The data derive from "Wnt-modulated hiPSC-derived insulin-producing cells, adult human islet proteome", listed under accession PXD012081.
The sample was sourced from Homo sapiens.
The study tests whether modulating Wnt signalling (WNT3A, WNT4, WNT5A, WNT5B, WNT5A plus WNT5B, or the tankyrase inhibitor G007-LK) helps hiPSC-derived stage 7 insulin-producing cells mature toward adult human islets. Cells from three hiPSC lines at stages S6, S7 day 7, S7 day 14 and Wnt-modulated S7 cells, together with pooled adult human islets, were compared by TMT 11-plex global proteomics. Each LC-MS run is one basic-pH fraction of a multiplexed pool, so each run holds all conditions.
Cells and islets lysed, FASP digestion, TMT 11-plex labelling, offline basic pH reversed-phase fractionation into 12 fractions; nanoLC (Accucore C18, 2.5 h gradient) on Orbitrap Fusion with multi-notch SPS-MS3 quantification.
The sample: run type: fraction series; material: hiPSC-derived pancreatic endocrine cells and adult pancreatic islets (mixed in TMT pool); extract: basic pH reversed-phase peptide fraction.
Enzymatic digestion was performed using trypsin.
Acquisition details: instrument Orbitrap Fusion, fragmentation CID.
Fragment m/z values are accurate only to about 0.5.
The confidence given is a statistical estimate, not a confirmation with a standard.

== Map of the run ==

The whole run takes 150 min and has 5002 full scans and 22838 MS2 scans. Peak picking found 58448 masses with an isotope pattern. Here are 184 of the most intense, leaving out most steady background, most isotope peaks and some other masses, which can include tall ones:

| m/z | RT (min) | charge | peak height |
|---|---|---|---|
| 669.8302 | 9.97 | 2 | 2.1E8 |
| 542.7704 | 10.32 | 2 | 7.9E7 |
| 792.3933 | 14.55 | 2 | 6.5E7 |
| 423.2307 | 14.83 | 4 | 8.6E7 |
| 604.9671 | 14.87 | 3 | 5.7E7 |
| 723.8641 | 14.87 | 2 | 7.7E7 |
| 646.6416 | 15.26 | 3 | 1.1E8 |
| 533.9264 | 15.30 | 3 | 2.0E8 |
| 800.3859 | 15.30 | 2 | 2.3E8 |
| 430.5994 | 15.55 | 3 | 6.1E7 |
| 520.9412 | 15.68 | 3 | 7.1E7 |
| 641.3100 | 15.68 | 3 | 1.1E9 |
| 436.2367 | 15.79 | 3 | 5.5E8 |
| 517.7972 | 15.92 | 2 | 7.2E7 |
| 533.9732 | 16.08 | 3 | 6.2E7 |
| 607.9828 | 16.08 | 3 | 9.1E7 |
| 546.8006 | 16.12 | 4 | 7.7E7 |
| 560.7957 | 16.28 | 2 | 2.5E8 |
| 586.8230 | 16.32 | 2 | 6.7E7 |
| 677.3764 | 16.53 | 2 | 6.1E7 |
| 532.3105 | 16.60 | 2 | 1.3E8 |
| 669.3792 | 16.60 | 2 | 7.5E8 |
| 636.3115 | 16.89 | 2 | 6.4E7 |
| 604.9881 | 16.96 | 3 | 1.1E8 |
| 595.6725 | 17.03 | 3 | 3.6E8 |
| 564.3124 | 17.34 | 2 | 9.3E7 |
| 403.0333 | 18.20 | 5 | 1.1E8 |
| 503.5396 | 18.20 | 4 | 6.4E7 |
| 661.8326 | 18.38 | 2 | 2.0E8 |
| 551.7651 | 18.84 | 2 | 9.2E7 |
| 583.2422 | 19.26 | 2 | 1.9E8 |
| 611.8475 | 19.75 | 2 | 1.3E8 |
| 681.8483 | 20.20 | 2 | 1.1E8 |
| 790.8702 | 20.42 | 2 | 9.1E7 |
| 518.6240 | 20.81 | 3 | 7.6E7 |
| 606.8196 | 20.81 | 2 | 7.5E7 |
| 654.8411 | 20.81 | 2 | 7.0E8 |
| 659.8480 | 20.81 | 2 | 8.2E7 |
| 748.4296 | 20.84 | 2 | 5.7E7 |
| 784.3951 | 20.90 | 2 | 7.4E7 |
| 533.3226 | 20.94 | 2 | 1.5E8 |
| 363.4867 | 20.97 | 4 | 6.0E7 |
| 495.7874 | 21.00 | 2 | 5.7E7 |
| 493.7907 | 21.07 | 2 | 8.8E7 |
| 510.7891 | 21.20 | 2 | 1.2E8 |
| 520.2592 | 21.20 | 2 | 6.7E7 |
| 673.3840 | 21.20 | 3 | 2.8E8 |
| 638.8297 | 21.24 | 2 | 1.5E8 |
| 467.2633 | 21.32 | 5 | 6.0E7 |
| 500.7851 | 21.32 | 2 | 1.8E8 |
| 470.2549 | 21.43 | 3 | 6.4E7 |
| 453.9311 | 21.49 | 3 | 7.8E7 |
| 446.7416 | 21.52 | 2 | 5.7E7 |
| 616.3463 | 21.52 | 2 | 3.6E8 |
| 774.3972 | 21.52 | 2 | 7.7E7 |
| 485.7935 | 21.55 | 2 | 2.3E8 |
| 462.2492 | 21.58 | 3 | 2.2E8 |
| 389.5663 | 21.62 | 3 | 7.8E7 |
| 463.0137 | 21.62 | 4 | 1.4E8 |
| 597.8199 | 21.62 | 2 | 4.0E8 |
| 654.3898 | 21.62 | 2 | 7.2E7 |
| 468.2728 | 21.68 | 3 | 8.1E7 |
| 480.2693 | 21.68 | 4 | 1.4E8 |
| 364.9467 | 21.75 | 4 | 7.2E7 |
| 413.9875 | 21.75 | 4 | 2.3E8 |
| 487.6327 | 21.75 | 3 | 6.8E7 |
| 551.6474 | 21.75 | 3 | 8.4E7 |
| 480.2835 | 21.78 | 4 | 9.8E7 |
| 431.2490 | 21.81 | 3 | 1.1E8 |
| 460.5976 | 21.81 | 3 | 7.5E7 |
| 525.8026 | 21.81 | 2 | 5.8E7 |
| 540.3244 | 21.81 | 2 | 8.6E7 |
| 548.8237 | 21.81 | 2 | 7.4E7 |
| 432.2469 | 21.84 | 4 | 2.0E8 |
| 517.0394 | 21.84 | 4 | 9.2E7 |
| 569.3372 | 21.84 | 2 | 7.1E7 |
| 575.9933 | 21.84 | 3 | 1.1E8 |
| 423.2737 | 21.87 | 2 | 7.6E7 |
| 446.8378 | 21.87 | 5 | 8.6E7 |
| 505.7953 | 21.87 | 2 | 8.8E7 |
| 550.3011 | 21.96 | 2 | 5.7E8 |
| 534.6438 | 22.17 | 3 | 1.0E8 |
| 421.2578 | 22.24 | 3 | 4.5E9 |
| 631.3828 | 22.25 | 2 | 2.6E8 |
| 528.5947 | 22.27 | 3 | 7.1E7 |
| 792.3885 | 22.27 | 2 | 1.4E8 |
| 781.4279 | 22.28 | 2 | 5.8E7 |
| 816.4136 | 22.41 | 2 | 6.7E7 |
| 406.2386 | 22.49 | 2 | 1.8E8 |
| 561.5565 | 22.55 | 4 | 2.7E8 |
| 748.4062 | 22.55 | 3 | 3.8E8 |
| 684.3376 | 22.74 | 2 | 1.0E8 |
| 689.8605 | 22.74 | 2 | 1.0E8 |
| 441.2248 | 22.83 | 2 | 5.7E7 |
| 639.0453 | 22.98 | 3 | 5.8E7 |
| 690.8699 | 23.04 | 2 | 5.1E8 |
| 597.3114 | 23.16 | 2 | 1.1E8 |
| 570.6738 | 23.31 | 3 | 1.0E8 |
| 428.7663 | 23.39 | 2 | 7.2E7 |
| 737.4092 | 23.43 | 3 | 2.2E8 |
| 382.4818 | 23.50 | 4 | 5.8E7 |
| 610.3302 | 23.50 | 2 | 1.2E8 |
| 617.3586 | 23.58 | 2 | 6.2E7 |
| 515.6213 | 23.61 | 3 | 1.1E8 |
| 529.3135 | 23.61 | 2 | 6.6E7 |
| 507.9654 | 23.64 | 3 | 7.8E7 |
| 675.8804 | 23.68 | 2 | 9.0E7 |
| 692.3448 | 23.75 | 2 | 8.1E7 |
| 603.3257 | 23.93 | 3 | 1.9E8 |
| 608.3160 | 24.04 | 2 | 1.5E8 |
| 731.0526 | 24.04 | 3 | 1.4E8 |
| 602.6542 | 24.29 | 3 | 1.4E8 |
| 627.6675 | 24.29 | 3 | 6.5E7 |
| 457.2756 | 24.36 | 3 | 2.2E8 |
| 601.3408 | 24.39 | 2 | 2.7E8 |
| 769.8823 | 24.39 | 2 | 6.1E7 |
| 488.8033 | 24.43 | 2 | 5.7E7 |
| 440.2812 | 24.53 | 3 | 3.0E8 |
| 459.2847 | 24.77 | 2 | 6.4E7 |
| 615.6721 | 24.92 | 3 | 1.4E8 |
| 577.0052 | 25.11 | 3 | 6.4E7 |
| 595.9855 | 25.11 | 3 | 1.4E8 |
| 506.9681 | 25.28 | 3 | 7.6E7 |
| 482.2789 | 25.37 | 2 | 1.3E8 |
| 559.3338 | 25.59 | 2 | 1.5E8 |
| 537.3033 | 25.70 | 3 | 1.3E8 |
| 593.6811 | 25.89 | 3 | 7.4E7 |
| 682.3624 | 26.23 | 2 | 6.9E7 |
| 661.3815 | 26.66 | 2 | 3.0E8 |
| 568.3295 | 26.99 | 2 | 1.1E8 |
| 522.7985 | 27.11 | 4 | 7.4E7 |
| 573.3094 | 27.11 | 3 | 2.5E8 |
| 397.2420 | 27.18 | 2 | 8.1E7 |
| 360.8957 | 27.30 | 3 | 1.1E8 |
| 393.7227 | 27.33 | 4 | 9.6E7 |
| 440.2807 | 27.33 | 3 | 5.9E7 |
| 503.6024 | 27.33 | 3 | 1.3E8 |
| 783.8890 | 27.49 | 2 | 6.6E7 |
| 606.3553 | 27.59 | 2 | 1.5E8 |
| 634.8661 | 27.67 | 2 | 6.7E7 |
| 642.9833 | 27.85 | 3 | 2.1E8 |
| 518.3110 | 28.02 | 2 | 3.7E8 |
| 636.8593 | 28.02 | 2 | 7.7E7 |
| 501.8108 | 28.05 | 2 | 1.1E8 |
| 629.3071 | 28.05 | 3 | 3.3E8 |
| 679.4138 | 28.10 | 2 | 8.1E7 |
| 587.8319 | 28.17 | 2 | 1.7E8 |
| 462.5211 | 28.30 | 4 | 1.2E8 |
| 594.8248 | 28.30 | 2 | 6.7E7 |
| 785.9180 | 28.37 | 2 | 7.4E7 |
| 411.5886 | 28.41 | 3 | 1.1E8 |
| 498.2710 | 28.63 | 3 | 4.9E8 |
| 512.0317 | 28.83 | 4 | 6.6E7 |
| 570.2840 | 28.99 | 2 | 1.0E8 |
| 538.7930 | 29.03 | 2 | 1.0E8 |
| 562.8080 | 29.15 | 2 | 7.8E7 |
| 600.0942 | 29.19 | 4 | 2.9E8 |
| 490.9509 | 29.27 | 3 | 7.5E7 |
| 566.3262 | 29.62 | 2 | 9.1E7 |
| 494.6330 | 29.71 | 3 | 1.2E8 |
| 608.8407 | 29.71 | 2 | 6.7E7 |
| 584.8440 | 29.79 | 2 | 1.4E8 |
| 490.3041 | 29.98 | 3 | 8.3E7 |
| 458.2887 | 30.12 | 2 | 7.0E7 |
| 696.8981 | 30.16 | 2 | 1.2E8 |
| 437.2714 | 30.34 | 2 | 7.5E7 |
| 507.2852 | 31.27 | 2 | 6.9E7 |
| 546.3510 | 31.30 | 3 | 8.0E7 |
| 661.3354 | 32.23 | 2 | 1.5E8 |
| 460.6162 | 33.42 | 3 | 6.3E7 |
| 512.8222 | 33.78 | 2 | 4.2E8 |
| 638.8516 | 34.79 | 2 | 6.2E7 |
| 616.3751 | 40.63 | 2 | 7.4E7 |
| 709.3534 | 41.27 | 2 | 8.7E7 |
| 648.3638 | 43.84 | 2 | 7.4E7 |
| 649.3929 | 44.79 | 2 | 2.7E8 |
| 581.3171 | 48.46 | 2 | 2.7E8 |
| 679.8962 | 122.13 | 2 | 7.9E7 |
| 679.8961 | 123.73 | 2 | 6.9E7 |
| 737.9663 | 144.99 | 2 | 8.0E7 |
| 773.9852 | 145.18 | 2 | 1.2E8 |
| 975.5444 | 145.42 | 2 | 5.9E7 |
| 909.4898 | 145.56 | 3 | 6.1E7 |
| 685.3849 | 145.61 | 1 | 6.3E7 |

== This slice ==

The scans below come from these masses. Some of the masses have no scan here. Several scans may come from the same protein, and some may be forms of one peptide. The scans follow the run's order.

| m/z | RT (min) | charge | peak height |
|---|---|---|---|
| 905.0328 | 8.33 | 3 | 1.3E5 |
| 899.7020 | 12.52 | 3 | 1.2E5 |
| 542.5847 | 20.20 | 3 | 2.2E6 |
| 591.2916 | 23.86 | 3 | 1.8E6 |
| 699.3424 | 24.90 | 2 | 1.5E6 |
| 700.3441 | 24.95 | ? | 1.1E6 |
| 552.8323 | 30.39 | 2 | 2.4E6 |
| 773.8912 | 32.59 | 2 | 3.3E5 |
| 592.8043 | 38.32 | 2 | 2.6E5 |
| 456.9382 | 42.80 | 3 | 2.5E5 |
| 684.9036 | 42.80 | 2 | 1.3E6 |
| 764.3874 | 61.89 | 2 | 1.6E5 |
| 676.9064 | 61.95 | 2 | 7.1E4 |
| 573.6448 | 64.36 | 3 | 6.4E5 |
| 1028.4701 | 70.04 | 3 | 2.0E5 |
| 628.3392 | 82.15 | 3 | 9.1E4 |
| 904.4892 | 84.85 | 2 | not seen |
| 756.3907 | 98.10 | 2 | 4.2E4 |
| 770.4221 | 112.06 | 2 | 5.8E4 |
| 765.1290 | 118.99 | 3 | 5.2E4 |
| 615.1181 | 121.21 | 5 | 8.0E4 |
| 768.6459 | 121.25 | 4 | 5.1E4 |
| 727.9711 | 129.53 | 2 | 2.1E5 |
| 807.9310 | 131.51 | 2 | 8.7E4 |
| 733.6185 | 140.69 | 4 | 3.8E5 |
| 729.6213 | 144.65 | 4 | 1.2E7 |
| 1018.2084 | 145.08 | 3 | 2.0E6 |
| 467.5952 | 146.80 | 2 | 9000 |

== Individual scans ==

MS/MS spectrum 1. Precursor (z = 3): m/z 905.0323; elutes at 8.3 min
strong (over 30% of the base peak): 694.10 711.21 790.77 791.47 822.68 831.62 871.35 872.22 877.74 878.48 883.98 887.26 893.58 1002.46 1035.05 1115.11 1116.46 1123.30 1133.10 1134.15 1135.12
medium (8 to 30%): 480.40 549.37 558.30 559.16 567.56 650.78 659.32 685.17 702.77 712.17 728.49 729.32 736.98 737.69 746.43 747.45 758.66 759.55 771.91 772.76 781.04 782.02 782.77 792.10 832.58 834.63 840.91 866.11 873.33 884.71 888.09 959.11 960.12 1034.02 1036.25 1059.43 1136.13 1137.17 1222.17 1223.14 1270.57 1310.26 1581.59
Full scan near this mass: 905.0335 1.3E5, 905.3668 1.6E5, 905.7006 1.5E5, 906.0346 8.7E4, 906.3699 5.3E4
Best candidate: (+229.16)-QHM(+15.99)DSDSSPSSSSTYC(+57.02)NQM(+31.99)MR 0.45 or (+229.16)-QHM(+15.99)DSDSSPSSSSTYC(+57.02)NQMM(+31.99)R 0.40 or none of these 0.15
The fragments leave the site open.
Source protein: Ribonuclease pancreatic (RNASE1, P07998)
Labelled peaks, taking the likeliest candidate:
b10^2: 659.32
b11^2: 702.77
y5: 711.21
y5 13C: 712.17
b12^2: 746.43
y13^2: 790.77
y14^2: 834.63
y6: 871.35
y15^2: 877.74
b6: 959.11
y7: 1034.02
b8-H2O: 1115.11
b18^2: 1123.30
b8: 1133.10
b8 13C: 1134.15
y9: 1222.17

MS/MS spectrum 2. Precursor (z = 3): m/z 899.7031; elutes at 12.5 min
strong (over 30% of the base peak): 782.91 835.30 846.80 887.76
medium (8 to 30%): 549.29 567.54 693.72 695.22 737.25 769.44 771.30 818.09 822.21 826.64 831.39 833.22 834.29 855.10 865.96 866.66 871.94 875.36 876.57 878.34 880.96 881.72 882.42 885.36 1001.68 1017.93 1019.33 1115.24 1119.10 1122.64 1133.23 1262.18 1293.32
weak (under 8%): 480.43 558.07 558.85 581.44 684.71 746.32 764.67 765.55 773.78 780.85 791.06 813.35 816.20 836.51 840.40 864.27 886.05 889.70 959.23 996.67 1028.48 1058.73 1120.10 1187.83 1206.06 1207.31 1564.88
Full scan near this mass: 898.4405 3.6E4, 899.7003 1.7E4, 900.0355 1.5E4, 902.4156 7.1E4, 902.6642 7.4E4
Best candidate: (+229.16)-QHM(+15.99)DSDSSPSSSSTYC(+57.02)NQMM(+15.99)R 0.55 or (+229.16)-QHM(+15.99)DSDSSPSSSSTYC(+57.02)NQM(+15.99)MR 0.45
The fragments leave the site open.
Source protein: Ribonuclease pancreatic (RNASE1, P07998)
Labelled peaks, taking the likeliest candidate:
b8^2: 567.54
b11-H2O^2: 693.72
y5: 695.22
b12-H2O^2: 737.25
b12^2: 746.32
y13-H2O^2: 773.78
y13^2: 782.91
a5: 816.20
y14^2: 826.64
b14-H2O^2: 831.39
b14^2: 840.40
y6: 855.10
b6: 959.23
b16^2: 1001.68
y7: 1017.93
y18-H2O^2: 1019.33
b17^2: 1058.73
b8-H2O: 1115.24
y8: 1119.10
y8 13C: 1120.10
b18^2: 1122.64
b8: 1133.23
y9: 1206.06
b20^2: 1262.18
y10: 1293.32

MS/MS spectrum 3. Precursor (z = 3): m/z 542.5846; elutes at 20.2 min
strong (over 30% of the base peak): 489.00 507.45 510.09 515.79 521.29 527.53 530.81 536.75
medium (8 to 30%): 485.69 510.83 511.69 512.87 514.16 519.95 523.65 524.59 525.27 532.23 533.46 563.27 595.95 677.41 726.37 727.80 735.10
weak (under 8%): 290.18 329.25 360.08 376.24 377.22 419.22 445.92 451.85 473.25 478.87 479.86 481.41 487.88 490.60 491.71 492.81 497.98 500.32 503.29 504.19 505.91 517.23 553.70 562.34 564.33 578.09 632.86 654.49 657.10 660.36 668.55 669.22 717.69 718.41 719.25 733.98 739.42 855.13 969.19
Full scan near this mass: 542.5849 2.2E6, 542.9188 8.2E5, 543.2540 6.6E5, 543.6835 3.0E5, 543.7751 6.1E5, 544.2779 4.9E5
Best candidate: (+229.16)-FADYENHTEDR 0.99
Source protein: ATPase family AAA domain-containing protein 2B (ATAD2B, Q9ULI0)
Labelled peaks:
y2: 290.18
y5^2: 329.25
b6^2: 485.69
y8-NH3^2 or y8-H2O^2: 523.65
y8^2: 532.23
precursor-H2O^3: 536.75
b7^2: 553.70
b3: 563.27
b3 13C: 564.33
b4 or b10^2: 726.37

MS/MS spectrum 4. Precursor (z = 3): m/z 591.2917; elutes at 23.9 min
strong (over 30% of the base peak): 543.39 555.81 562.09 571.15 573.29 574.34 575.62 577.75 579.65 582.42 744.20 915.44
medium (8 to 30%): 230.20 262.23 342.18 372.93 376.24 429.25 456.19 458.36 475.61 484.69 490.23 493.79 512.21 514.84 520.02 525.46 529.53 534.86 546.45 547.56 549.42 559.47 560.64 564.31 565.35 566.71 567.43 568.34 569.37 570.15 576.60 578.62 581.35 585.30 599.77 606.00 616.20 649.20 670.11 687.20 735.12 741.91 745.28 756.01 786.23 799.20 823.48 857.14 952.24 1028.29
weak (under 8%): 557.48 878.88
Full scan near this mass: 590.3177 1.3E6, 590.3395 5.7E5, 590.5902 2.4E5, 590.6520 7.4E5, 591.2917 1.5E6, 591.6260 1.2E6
Best candidate: (+229.16)-SASVPDELGAC(+57.02)GHSR 0.99
Source protein: EEIG family member 2 (EEIG2, Q5T8I3)
Labelled peaks:
y2: 262.23
y7^2: 372.93
y8^2: 429.25
y4: 456.19
b7^2: 458.36
y9^2: 493.79
b8^2: 514.84
b9^2: 543.39
b4: 574.34
precursor-H2O^3: 585.30
y11^2: 599.77
y5: 616.20
y12^2: 649.20
y6: 687.20
y7: 744.20
y7 13C: 745.28
b13^2: 756.01
b7: 915.44

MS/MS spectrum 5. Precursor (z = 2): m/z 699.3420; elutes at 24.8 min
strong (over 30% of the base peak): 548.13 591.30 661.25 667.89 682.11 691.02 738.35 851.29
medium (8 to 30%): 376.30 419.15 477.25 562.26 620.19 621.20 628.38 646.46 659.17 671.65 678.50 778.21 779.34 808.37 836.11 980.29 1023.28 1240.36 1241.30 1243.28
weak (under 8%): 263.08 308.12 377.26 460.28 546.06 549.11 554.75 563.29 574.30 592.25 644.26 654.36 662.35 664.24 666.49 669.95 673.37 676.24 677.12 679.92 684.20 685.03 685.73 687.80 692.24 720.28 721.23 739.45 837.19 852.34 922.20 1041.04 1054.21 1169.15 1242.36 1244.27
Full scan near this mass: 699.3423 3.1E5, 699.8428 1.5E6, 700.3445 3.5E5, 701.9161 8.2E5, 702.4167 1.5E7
Best candidate: (+229.16)-DC(+57.02)DSEWK(+229.16) 0.85 or none of these 0.15
Source protein: tRNA wybutosine-synthesizing protein 4 (LCMT2, O60294)
Labelled peaks:
y1: 376.30
y1 13C: 377.26
a2: 477.25
y2: 562.26
b3: 620.19
y3-H2O: 673.37
y4: 778.21
b5: 836.11

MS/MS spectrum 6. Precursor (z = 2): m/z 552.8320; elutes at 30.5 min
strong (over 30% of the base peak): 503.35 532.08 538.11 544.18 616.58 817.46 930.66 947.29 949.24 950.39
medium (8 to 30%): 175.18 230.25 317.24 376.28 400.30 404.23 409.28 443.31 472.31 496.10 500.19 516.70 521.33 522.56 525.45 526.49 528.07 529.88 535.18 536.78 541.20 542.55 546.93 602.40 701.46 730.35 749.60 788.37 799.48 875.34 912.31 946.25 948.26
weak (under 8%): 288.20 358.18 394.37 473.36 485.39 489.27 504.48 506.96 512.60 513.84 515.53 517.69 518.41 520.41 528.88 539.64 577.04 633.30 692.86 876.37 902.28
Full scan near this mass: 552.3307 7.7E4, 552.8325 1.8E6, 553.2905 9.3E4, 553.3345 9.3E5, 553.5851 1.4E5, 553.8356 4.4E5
Best candidate: (+229.16)-SSVINSIR 0.99
Source protein: LINE-1 type transposase domain-containing protein 1 (L1TD1, Q5T7N2)
Labelled peaks:
y1: 175.18
y2: 288.20
b1: 317.24
y3-NH3: 358.18
a2: 376.28
b2: 404.23
y4-NH3: 472.31
b3-H2O: 485.39
y4: 489.27
b3: 503.35
b3 13C: 504.48
precursor-H2O^2: 544.18
y5: 602.40
b4: 616.58
y6: 701.46
b5: 730.35
y7: 788.37
b6-H2O: 799.48
b6: 817.46
b7: 930.66

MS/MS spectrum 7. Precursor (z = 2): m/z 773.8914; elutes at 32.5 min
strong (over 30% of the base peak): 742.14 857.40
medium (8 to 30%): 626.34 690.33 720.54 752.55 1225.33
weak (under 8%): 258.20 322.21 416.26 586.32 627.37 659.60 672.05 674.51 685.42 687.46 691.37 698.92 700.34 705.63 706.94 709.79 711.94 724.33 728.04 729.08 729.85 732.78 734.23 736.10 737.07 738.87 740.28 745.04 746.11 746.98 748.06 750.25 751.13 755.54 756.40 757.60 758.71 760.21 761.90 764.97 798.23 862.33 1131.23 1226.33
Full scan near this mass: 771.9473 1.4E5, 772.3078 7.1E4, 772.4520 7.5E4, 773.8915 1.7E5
Best candidate: (+229.16)-GEGLVGDGPVDM(+15.99)R 0.99
Source protein: Transcriptional repressor p66-alpha (GATAD2A, Q86YP4)
Labelled peaks:
y2: 322.21
b4: 586.32
b5: 685.42
y6: 690.33
y6 13C: 691.37
b6-H2O: 724.33
precursor-H2O^2: 764.97
b7: 857.40

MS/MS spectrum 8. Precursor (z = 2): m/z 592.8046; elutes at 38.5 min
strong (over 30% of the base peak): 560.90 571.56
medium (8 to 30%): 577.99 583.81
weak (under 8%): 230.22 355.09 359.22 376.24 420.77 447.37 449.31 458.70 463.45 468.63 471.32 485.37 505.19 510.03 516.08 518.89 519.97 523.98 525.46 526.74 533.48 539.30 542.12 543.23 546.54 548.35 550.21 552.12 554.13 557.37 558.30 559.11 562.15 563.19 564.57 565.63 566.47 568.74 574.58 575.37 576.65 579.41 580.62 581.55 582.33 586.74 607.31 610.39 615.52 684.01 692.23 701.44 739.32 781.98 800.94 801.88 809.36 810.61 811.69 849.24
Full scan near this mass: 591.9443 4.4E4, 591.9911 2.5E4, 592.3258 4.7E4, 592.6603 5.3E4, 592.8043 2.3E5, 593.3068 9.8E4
Best candidate: (+229.16)-ELYM(+15.99)MPR 0.50 or (+229.16)-ELYMM(+15.99)PR 0.10 or none of these 0.40
The fragments leave the site open.
Source protein: Surfeit locus protein 1 (SURF1, Q15526), if the peptide is right
Labelled peaks, taking the likeliest candidate:
precursor-H2O^2: 583.81
y6-NH3: 809.36

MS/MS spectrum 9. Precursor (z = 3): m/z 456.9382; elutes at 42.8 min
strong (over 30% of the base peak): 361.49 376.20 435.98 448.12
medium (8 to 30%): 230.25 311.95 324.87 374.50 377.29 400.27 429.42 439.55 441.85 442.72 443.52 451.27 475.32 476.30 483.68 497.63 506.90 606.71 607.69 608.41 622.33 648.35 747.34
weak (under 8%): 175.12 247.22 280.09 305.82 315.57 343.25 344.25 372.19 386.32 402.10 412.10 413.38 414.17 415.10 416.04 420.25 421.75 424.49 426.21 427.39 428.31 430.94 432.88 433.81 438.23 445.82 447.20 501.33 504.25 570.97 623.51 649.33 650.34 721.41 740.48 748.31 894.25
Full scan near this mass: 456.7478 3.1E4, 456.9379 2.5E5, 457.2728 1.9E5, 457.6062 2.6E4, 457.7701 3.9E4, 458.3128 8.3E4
Best candidate: (+229.16)-ATVM(+15.99)VM(+15.99)VK(+229.16) 0.99
Source protein: Renin receptor (ATP6AP2, O75787)
Labelled peaks:
y3^2: 311.95
b4^2: 324.87
y4^2: 361.49
b5^2: 374.50
y1: 376.20
y1 13C: 377.29
b2: 402.10
b6^2: 448.12
precursor-H2O^3: 451.27
y2: 475.32
y2 13C: 476.30
b7^2: 497.63
b3: 501.33
y3: 622.33
y3 13C: 623.51
b4: 648.35
b4 13C: 649.33
y4: 721.41
b5: 747.34
b5 13C: 748.31

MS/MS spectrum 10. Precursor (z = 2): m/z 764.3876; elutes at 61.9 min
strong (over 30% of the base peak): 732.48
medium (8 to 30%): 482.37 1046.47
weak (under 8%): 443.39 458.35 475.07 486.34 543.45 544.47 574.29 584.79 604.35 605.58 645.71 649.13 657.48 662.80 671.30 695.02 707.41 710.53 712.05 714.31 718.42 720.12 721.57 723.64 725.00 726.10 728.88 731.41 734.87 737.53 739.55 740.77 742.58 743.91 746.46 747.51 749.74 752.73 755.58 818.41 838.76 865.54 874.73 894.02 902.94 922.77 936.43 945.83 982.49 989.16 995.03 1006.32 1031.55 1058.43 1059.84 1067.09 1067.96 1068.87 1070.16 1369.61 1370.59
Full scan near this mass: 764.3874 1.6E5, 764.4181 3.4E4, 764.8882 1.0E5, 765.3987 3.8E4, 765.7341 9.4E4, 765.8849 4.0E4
Best candidate: (+229.16)-IDM(+15.99)VNLDGSYR 0.90
Source protein: Low-density lipoprotein receptor-related protein 2 (LRP2, P98164)
Labelled peaks:
b2: 458.35
y4: 482.37
precursor-H2O^2: 755.58
b7: 1046.47

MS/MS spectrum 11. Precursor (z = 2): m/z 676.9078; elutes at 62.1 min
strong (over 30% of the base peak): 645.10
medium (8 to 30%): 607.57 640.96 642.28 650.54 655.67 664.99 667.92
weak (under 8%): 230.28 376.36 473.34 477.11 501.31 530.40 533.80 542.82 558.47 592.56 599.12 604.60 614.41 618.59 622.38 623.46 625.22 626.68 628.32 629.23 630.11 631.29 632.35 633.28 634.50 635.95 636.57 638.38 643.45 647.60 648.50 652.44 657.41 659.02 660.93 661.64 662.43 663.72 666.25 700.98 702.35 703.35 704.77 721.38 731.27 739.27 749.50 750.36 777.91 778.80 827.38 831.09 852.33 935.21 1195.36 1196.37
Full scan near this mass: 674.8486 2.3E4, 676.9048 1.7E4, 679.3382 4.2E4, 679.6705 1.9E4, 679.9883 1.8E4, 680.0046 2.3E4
Against scan 9, the neutral mass is about 15.99 Da lighter. Recurring here: scan 9's y1 and y3. Moved by the same mass: scan 9's b4 to 632.35.
Best candidate: (+229.16)-ATVMVM(+15.99)VK(+229.16) 0.90
Source protein: Renin receptor (ATP6AP2, O75787)
Labelled peaks:
y1: 376.36
a3: 473.34
b4-H2O: 614.41
y3: 622.38
b4: 632.35
b4 13C: 633.28
precursor-H2O^2: 667.92
y5: 852.33

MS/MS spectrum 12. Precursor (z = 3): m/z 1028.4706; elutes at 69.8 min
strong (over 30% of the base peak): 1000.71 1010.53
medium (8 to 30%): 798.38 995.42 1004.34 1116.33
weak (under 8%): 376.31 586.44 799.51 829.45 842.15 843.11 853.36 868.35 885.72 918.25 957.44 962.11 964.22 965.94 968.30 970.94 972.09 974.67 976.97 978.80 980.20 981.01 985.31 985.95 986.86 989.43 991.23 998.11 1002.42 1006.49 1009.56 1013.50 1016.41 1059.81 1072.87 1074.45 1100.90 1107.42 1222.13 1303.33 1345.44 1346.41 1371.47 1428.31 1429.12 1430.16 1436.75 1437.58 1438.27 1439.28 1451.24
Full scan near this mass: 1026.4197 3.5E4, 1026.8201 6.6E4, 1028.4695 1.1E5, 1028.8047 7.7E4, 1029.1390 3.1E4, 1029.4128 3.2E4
Best candidate: unidentified

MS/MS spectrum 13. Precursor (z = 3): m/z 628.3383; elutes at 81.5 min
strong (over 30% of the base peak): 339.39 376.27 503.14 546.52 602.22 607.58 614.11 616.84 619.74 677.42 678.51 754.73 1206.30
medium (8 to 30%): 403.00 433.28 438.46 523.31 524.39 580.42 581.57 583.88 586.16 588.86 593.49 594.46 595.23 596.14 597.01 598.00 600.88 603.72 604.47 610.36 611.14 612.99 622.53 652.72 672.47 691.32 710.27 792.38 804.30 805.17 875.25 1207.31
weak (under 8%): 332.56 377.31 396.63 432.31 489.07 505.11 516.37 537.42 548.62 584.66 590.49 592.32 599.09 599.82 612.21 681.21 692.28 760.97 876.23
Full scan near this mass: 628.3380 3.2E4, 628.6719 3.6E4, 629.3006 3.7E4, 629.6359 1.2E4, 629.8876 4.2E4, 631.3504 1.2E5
Best candidate: (+229.16)-TM(+15.99)NVLAESDPGFK(+229.16) 0.99
Source protein: Protein NOXP20 (FAM114A1, Q8IWE2)
Labelled peaks:
y4^2: 339.39
y1: 376.27
y1 13C: 377.31
y5^2: 396.63
b6^2: 438.46
b7^2: 503.14
y2: 523.31
b8-H2O^2: 537.42
b8^2: 546.52
y3: 580.42
y3 13C: 581.57
b3: 592.32
b9^2: 603.72
precursor-H2O^3: 622.53
b10^2: 652.72
y4: 677.42
y4 13C: 678.51
b4: 691.32
b4 13C: 692.28
b12^2: 754.73
y5: 792.38
b5: 804.30
b5 13C: 805.17

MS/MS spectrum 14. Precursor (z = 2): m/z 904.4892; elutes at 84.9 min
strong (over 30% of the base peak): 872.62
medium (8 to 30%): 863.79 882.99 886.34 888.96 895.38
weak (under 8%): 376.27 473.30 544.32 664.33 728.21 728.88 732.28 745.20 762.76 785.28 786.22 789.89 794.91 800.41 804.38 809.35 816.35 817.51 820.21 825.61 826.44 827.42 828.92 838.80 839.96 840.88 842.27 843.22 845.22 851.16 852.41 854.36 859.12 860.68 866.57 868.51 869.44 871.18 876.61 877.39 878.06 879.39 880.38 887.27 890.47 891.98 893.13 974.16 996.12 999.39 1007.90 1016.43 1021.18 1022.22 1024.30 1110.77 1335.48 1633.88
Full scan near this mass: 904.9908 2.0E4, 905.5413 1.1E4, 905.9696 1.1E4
Best candidate: (+229.16)-M(+15.99)FGIDRDAIAQAVR 0.90
Source protein: Transketolase (TKT, P29401)
Labelled peaks:
y4: 473.30
y7: 728.21
b5: 809.35
y8-NH3: 826.44
y8-NH3 13C: 827.42
y8: 843.22
precursor-H2O^2: 895.38
y9: 999.39
b10: 1335.48

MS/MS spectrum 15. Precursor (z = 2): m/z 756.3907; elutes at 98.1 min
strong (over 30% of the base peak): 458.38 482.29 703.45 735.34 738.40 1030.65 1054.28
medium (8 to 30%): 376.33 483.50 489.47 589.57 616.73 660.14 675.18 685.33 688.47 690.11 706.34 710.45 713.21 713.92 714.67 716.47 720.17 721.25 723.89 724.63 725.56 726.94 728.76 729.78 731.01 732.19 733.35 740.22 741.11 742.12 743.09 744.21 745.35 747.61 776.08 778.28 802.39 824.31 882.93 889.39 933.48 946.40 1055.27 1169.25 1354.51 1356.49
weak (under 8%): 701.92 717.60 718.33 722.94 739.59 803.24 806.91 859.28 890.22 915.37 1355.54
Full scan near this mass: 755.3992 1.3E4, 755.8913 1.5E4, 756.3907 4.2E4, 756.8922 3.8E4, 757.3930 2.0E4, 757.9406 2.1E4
Against scan 10, this peptide measures about 15.99 Da lighter. Recurring here: that scan's b2 and y4. Shifted by that mass: that scan's b7 to 1030.65.
Best candidate: (+229.16)-IDMVNLDGSYR 0.99
Source protein: Low-density lipoprotein receptor-related protein 2 (LRP2, P98164)
Labelled peaks:
b2: 458.38
y4: 482.29
b4: 688.47
y6: 710.45
precursor-H2O^2: 747.61
b5: 802.39
b5 13C: 803.24
b7: 1030.65

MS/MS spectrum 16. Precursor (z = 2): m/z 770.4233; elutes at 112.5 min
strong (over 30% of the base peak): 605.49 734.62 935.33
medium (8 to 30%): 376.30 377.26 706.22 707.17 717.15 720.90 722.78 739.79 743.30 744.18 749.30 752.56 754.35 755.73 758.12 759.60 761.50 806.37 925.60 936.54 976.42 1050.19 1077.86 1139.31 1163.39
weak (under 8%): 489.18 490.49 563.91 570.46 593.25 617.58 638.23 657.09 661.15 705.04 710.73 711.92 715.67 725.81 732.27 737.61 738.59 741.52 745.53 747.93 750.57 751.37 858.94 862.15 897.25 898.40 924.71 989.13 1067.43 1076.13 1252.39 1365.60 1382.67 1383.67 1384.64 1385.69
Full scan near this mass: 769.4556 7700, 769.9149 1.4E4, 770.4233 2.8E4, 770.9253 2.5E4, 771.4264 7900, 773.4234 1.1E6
Best candidate: (+229.16)-FIDEQNYILR 0.99
Source protein: PAX-interacting protein 1 (PAXIP1, Q6ZW49)
Labelled peaks:
b1: 377.26
b3: 605.49
a4: 706.22
b4: 734.62
precursor-H2O^2: 761.50
y6: 806.37
y7: 935.33
b6: 976.42
b7: 1139.31
y9: 1163.39
b8: 1252.39
b9: 1365.60

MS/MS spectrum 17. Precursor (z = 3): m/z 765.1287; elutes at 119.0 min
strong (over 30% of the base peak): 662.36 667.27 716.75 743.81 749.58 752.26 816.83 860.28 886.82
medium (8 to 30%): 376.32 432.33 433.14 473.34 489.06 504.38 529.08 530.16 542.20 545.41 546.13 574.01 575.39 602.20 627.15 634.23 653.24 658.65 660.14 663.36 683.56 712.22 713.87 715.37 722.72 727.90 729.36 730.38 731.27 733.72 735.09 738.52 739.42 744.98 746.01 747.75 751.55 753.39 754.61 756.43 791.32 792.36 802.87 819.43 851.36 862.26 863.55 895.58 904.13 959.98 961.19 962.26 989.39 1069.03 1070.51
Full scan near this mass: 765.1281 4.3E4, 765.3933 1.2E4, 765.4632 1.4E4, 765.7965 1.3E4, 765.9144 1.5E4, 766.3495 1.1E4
Best candidate: (+229.16)-K(+229.16)LYILGGEVAESAQK(+229.16) 0.99
Source protein: PAX-interacting protein 1 (PAXIP1, Q6ZW49)
Labelled peaks:
y1: 376.32
b4^2: 489.06
y2: 504.38
y3: 575.39
y4: 662.36
y4 13C: 663.36
b8^2: 667.27
b9^2: 716.75
b10^2: 752.26
y5: 791.32
y5 13C: 792.36
b11^2: 816.83
b12^2: 860.28
b3: 863.55
b13^2: 895.58

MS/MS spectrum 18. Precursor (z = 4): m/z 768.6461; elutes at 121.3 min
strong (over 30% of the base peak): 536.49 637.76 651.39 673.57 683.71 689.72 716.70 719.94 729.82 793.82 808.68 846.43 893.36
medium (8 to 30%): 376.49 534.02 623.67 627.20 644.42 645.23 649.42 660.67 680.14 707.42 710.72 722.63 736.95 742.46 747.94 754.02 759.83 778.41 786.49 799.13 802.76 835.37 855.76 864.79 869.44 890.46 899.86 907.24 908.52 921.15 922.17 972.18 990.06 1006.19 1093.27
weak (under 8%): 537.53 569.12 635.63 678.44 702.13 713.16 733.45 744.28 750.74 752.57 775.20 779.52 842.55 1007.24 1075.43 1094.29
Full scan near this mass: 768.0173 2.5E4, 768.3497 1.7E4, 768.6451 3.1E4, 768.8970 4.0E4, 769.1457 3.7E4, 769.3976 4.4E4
Best candidate: (+229.16)-RC(+57.02)EAFGWHAIIVDGHSVEELC(+57.02)K(+229.16) 0.99
Source protein: Transketolase (TKT, P29401)
Labelled peaks:
y1: 376.49
y2: 536.49
y2 13C: 537.53
b8^2: 637.76
y9^2: 644.42
y3: 649.42
b15^3: 660.67
b16^3: 689.72
b17^3: 722.63
b10^2: 729.82
y4: 778.41
y4 13C: 779.52
b12^2: 835.37
b20^3: 846.43
y13^2: 864.79
b5 or b13^2: 893.36
y14^2 or b21^3: 899.86
b15^2: 990.06
y7-H2O: 1075.43

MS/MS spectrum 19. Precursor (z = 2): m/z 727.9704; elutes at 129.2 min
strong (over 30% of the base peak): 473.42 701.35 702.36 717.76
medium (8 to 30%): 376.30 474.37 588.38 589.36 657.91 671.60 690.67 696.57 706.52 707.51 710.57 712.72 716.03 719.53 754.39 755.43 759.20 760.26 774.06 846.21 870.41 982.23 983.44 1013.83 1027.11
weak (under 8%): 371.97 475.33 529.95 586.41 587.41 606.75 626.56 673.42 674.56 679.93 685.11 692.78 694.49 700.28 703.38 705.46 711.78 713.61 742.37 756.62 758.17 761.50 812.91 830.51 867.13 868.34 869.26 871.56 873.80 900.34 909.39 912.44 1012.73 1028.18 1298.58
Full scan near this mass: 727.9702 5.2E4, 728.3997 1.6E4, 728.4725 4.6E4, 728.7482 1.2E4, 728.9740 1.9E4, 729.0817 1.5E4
Best candidate: (+229.16)-TGSLLPALPK(+229.16) 0.99
Source protein: Low-density lipoprotein receptor-related protein 2 (LRP2, P98164)
Labelled peaks:
y1: 376.30
y2: 473.42
y3: 586.41
b4: 588.38
b5: 701.35
y5: 754.39

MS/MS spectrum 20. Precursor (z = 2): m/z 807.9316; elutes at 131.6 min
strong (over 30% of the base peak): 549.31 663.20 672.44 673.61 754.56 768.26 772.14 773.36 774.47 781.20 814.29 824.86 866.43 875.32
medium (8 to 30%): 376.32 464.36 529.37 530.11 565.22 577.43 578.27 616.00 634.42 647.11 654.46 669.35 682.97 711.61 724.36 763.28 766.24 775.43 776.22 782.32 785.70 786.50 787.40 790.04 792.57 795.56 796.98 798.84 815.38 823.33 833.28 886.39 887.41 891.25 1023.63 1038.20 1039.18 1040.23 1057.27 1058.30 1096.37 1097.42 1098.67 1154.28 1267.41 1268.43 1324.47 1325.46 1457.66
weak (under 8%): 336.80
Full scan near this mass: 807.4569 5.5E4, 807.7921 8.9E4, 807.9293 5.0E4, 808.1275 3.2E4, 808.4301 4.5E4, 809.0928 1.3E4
Best candidate: (+229.16)-SFLFVGC(+57.02)GETLR 0.90
Source protein: Protein FAM118A (FAM118A, Q9NWS6)
Labelled peaks:
b2: 464.36
a3: 549.31
b3: 577.43
b4: 724.36
y7: 792.57
a5: 795.56
precursor-H2O^2: 798.84
b5: 823.33
y8: 891.25
b8: 1097.42

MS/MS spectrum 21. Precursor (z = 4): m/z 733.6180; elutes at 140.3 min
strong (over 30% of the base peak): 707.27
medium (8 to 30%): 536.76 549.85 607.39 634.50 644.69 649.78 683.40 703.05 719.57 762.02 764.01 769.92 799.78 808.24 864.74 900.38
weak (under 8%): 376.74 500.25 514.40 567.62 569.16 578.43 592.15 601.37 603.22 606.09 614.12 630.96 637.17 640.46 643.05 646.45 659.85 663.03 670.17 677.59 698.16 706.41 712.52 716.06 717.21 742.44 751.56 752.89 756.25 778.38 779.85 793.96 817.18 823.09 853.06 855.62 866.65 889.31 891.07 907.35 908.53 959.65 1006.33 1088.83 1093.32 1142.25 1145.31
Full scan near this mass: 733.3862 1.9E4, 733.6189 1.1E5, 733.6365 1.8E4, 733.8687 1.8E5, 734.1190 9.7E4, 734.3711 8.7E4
Compared with scan 18, the neutral mass is about 140.11 Da lighter. The peaks in common include that scan's y1, y2, y3, y9^2 and y13^2. Shifted by that mass, divided by the ion's charge: scan 18's b8^2 to 567.62 (b7^2 here).
Best candidate: (+229.16)-C(+57.02)EAFGW(+15.99)HAIIVDGHSVEELC(+57.02)K(+229.16) 0.60 or (+229.16)-C(+57.02)EAFGWH(+15.99)AIIVDGHSVEELC(+57.02)K(+229.16) 0.05 or none of these 0.35
The fragments leave the site open.
Source protein: Transketolase (TKT, P29401), if the peptide is right
Labelled peaks, taking the likeliest candidate:
y1: 376.74
y2: 536.76
b7^2: 567.62
b8^2: 603.22
y9^2: 644.69
y3: 649.78
b10-H2O^2: 707.27
y12^2: 808.24
y13^2: 864.74
y14^2: 900.38

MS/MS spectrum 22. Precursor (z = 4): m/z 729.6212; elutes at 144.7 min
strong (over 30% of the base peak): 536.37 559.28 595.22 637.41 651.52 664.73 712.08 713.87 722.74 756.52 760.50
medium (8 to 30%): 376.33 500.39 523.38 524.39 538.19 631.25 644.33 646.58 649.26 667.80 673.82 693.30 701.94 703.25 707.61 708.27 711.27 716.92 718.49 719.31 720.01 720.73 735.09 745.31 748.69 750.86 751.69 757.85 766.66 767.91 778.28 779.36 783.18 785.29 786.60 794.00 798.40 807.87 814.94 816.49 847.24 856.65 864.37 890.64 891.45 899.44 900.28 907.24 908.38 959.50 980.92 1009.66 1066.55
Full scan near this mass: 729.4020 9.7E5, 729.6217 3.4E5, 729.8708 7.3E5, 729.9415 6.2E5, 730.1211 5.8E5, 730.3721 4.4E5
Relative to scan 18, the neutral mass is about 156.10 Da lighter. Shared peaks include scan 18's y1, y2, y3 and y4. Moved by the same mass, divided by the ion's charge: that scan's b8^2 to 559.28 (b7^2 here), b10^2 to 651.52 (b9^2 here), b16^3 to 637.41 (b15^3 here).
Best candidate: (+229.16)-C(+57.02)EAFGWHAIIVDGHSVEELC(+57.02)K(+229.16) 0.99
Source protein: Transketolase (TKT, P29401)
Labelled peaks:
y1: 376.33
y2: 536.37
b7^2: 559.28
b8^2: 595.22
b15^3: 637.41
y3: 649.26
b9^2: 651.52
y10^2: 701.94
b10^2 or y16^3: 708.27
b18^3: 756.52
y4: 778.28
y12^2: 807.87
b12^2: 814.94
y14^2: 900.28

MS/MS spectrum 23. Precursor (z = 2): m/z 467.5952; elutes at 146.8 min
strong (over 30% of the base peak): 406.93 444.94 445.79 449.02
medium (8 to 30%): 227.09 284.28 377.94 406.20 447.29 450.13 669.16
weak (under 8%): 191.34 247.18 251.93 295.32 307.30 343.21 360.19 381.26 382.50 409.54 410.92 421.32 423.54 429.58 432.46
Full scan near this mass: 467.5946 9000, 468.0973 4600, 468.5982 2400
Best candidate: no reliable match

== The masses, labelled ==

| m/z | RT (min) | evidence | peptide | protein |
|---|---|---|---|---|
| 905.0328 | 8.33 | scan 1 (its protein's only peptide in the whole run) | (+229.16)-QHM(+15.99)DSDSSPSSSSTYC(+57.02)NQM(+31.99)MR (site uncertain) | RNASE1 (rests on one peptide) |
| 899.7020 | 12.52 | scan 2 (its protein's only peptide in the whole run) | (+229.16)-QHM(+15.99)DSDSSPSSSSTYC(+57.02)NQMM(+15.99)R (site uncertain) | RNASE1 (rests on one peptide) |
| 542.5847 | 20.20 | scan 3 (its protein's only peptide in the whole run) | (+229.16)-FADYENHTEDR | ATAD2B (rests on one peptide) |
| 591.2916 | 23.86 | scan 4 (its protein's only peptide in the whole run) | (+229.16)-SASVPDELGAC(+57.02)GHSR | EEIG2 (rests on one peptide) |
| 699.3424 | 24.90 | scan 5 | (+229.16)-DC(+57.02)DSEWK(+229.16) | LCMT2 |
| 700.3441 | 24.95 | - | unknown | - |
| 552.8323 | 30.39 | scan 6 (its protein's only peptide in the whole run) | (+229.16)-SSVINSIR | L1TD1 (rests on one peptide) |
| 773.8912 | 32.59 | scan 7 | (+229.16)-GEGLVGDGPVDM(+15.99)R | GATAD2A |
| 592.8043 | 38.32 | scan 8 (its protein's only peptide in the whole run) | (+229.16)-ELYM(+15.99)MPR (only a guess) | SURF1, if the peptide is right (rests on one peptide) |
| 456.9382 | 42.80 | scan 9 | (+229.16)-ATVM(+15.99)VM(+15.99)VK(+229.16) | ATP6AP2 |
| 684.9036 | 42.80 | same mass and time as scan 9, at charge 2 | (+229.16)-ATVM(+15.99)VM(+15.99)VK(+229.16) | ATP6AP2 |
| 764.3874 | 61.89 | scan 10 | (+229.16)-IDM(+15.99)VNLDGSYR | LRP2 |
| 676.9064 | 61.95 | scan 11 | (+229.16)-ATVMVM(+15.99)VK(+229.16) | ATP6AP2 |
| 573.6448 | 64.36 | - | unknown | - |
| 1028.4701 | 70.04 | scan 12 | unknown | - |
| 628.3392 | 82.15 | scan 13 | (+229.16)-TM(+15.99)NVLAESDPGFK(+229.16) | FAM114A1 |
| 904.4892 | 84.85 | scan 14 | (+229.16)-M(+15.99)FGIDRDAIAQAVR | TKT |
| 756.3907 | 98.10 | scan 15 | (+229.16)-IDMVNLDGSYR | LRP2 |
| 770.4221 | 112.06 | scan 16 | (+229.16)-FIDEQNYILR | PAXIP1 |
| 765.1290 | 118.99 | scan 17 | (+229.16)-K(+229.16)LYILGGEVAESAQK(+229.16) | PAXIP1 |
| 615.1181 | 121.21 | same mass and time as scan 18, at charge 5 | (+229.16)-RC(+57.02)EAFGWHAIIVDGHSVEELC(+57.02)K(+229.16) | TKT |
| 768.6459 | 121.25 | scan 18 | (+229.16)-RC(+57.02)EAFGWHAIIVDGHSVEELC(+57.02)K(+229.16) | TKT |
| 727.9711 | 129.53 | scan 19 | (+229.16)-TGSLLPALPK(+229.16) | LRP2 |
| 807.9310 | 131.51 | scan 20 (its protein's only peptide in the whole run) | (+229.16)-SFLFVGC(+57.02)GETLR | FAM118A (rests on one peptide) |
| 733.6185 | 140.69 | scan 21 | (+229.16)-C(+57.02)EAFGW(+15.99)HAIIVDGHSVEELC(+57.02)K(+229.16) (uncertain) | TKT, if the peptide is right |
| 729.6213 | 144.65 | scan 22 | (+229.16)-C(+57.02)EAFGWHAIIVDGHSVEELC(+57.02)K(+229.16) | TKT |
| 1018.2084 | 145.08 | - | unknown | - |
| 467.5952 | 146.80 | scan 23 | unknown | - |

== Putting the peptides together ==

- Scans 10, 15 and 19: 2 peptides of Low-density lipoprotein receptor-related protein 2 (LRP2, P98164). These scans cover residues 491-501 and 4451-4460 of its 4655 residues.
- Scans 14, 18 and 22: 3 peptides of Transketolase (TKT, P29401). These scans cover residues 205-226 and 604-617 of its 623 residues. Scan 21 may belong here too.
- Scans 16 and 17: 2 peptides of PAX-interacting protein 1 (PAXIP1, Q6ZW49). These scans cover residues 885-899 and 939-948 of its 1069 residues.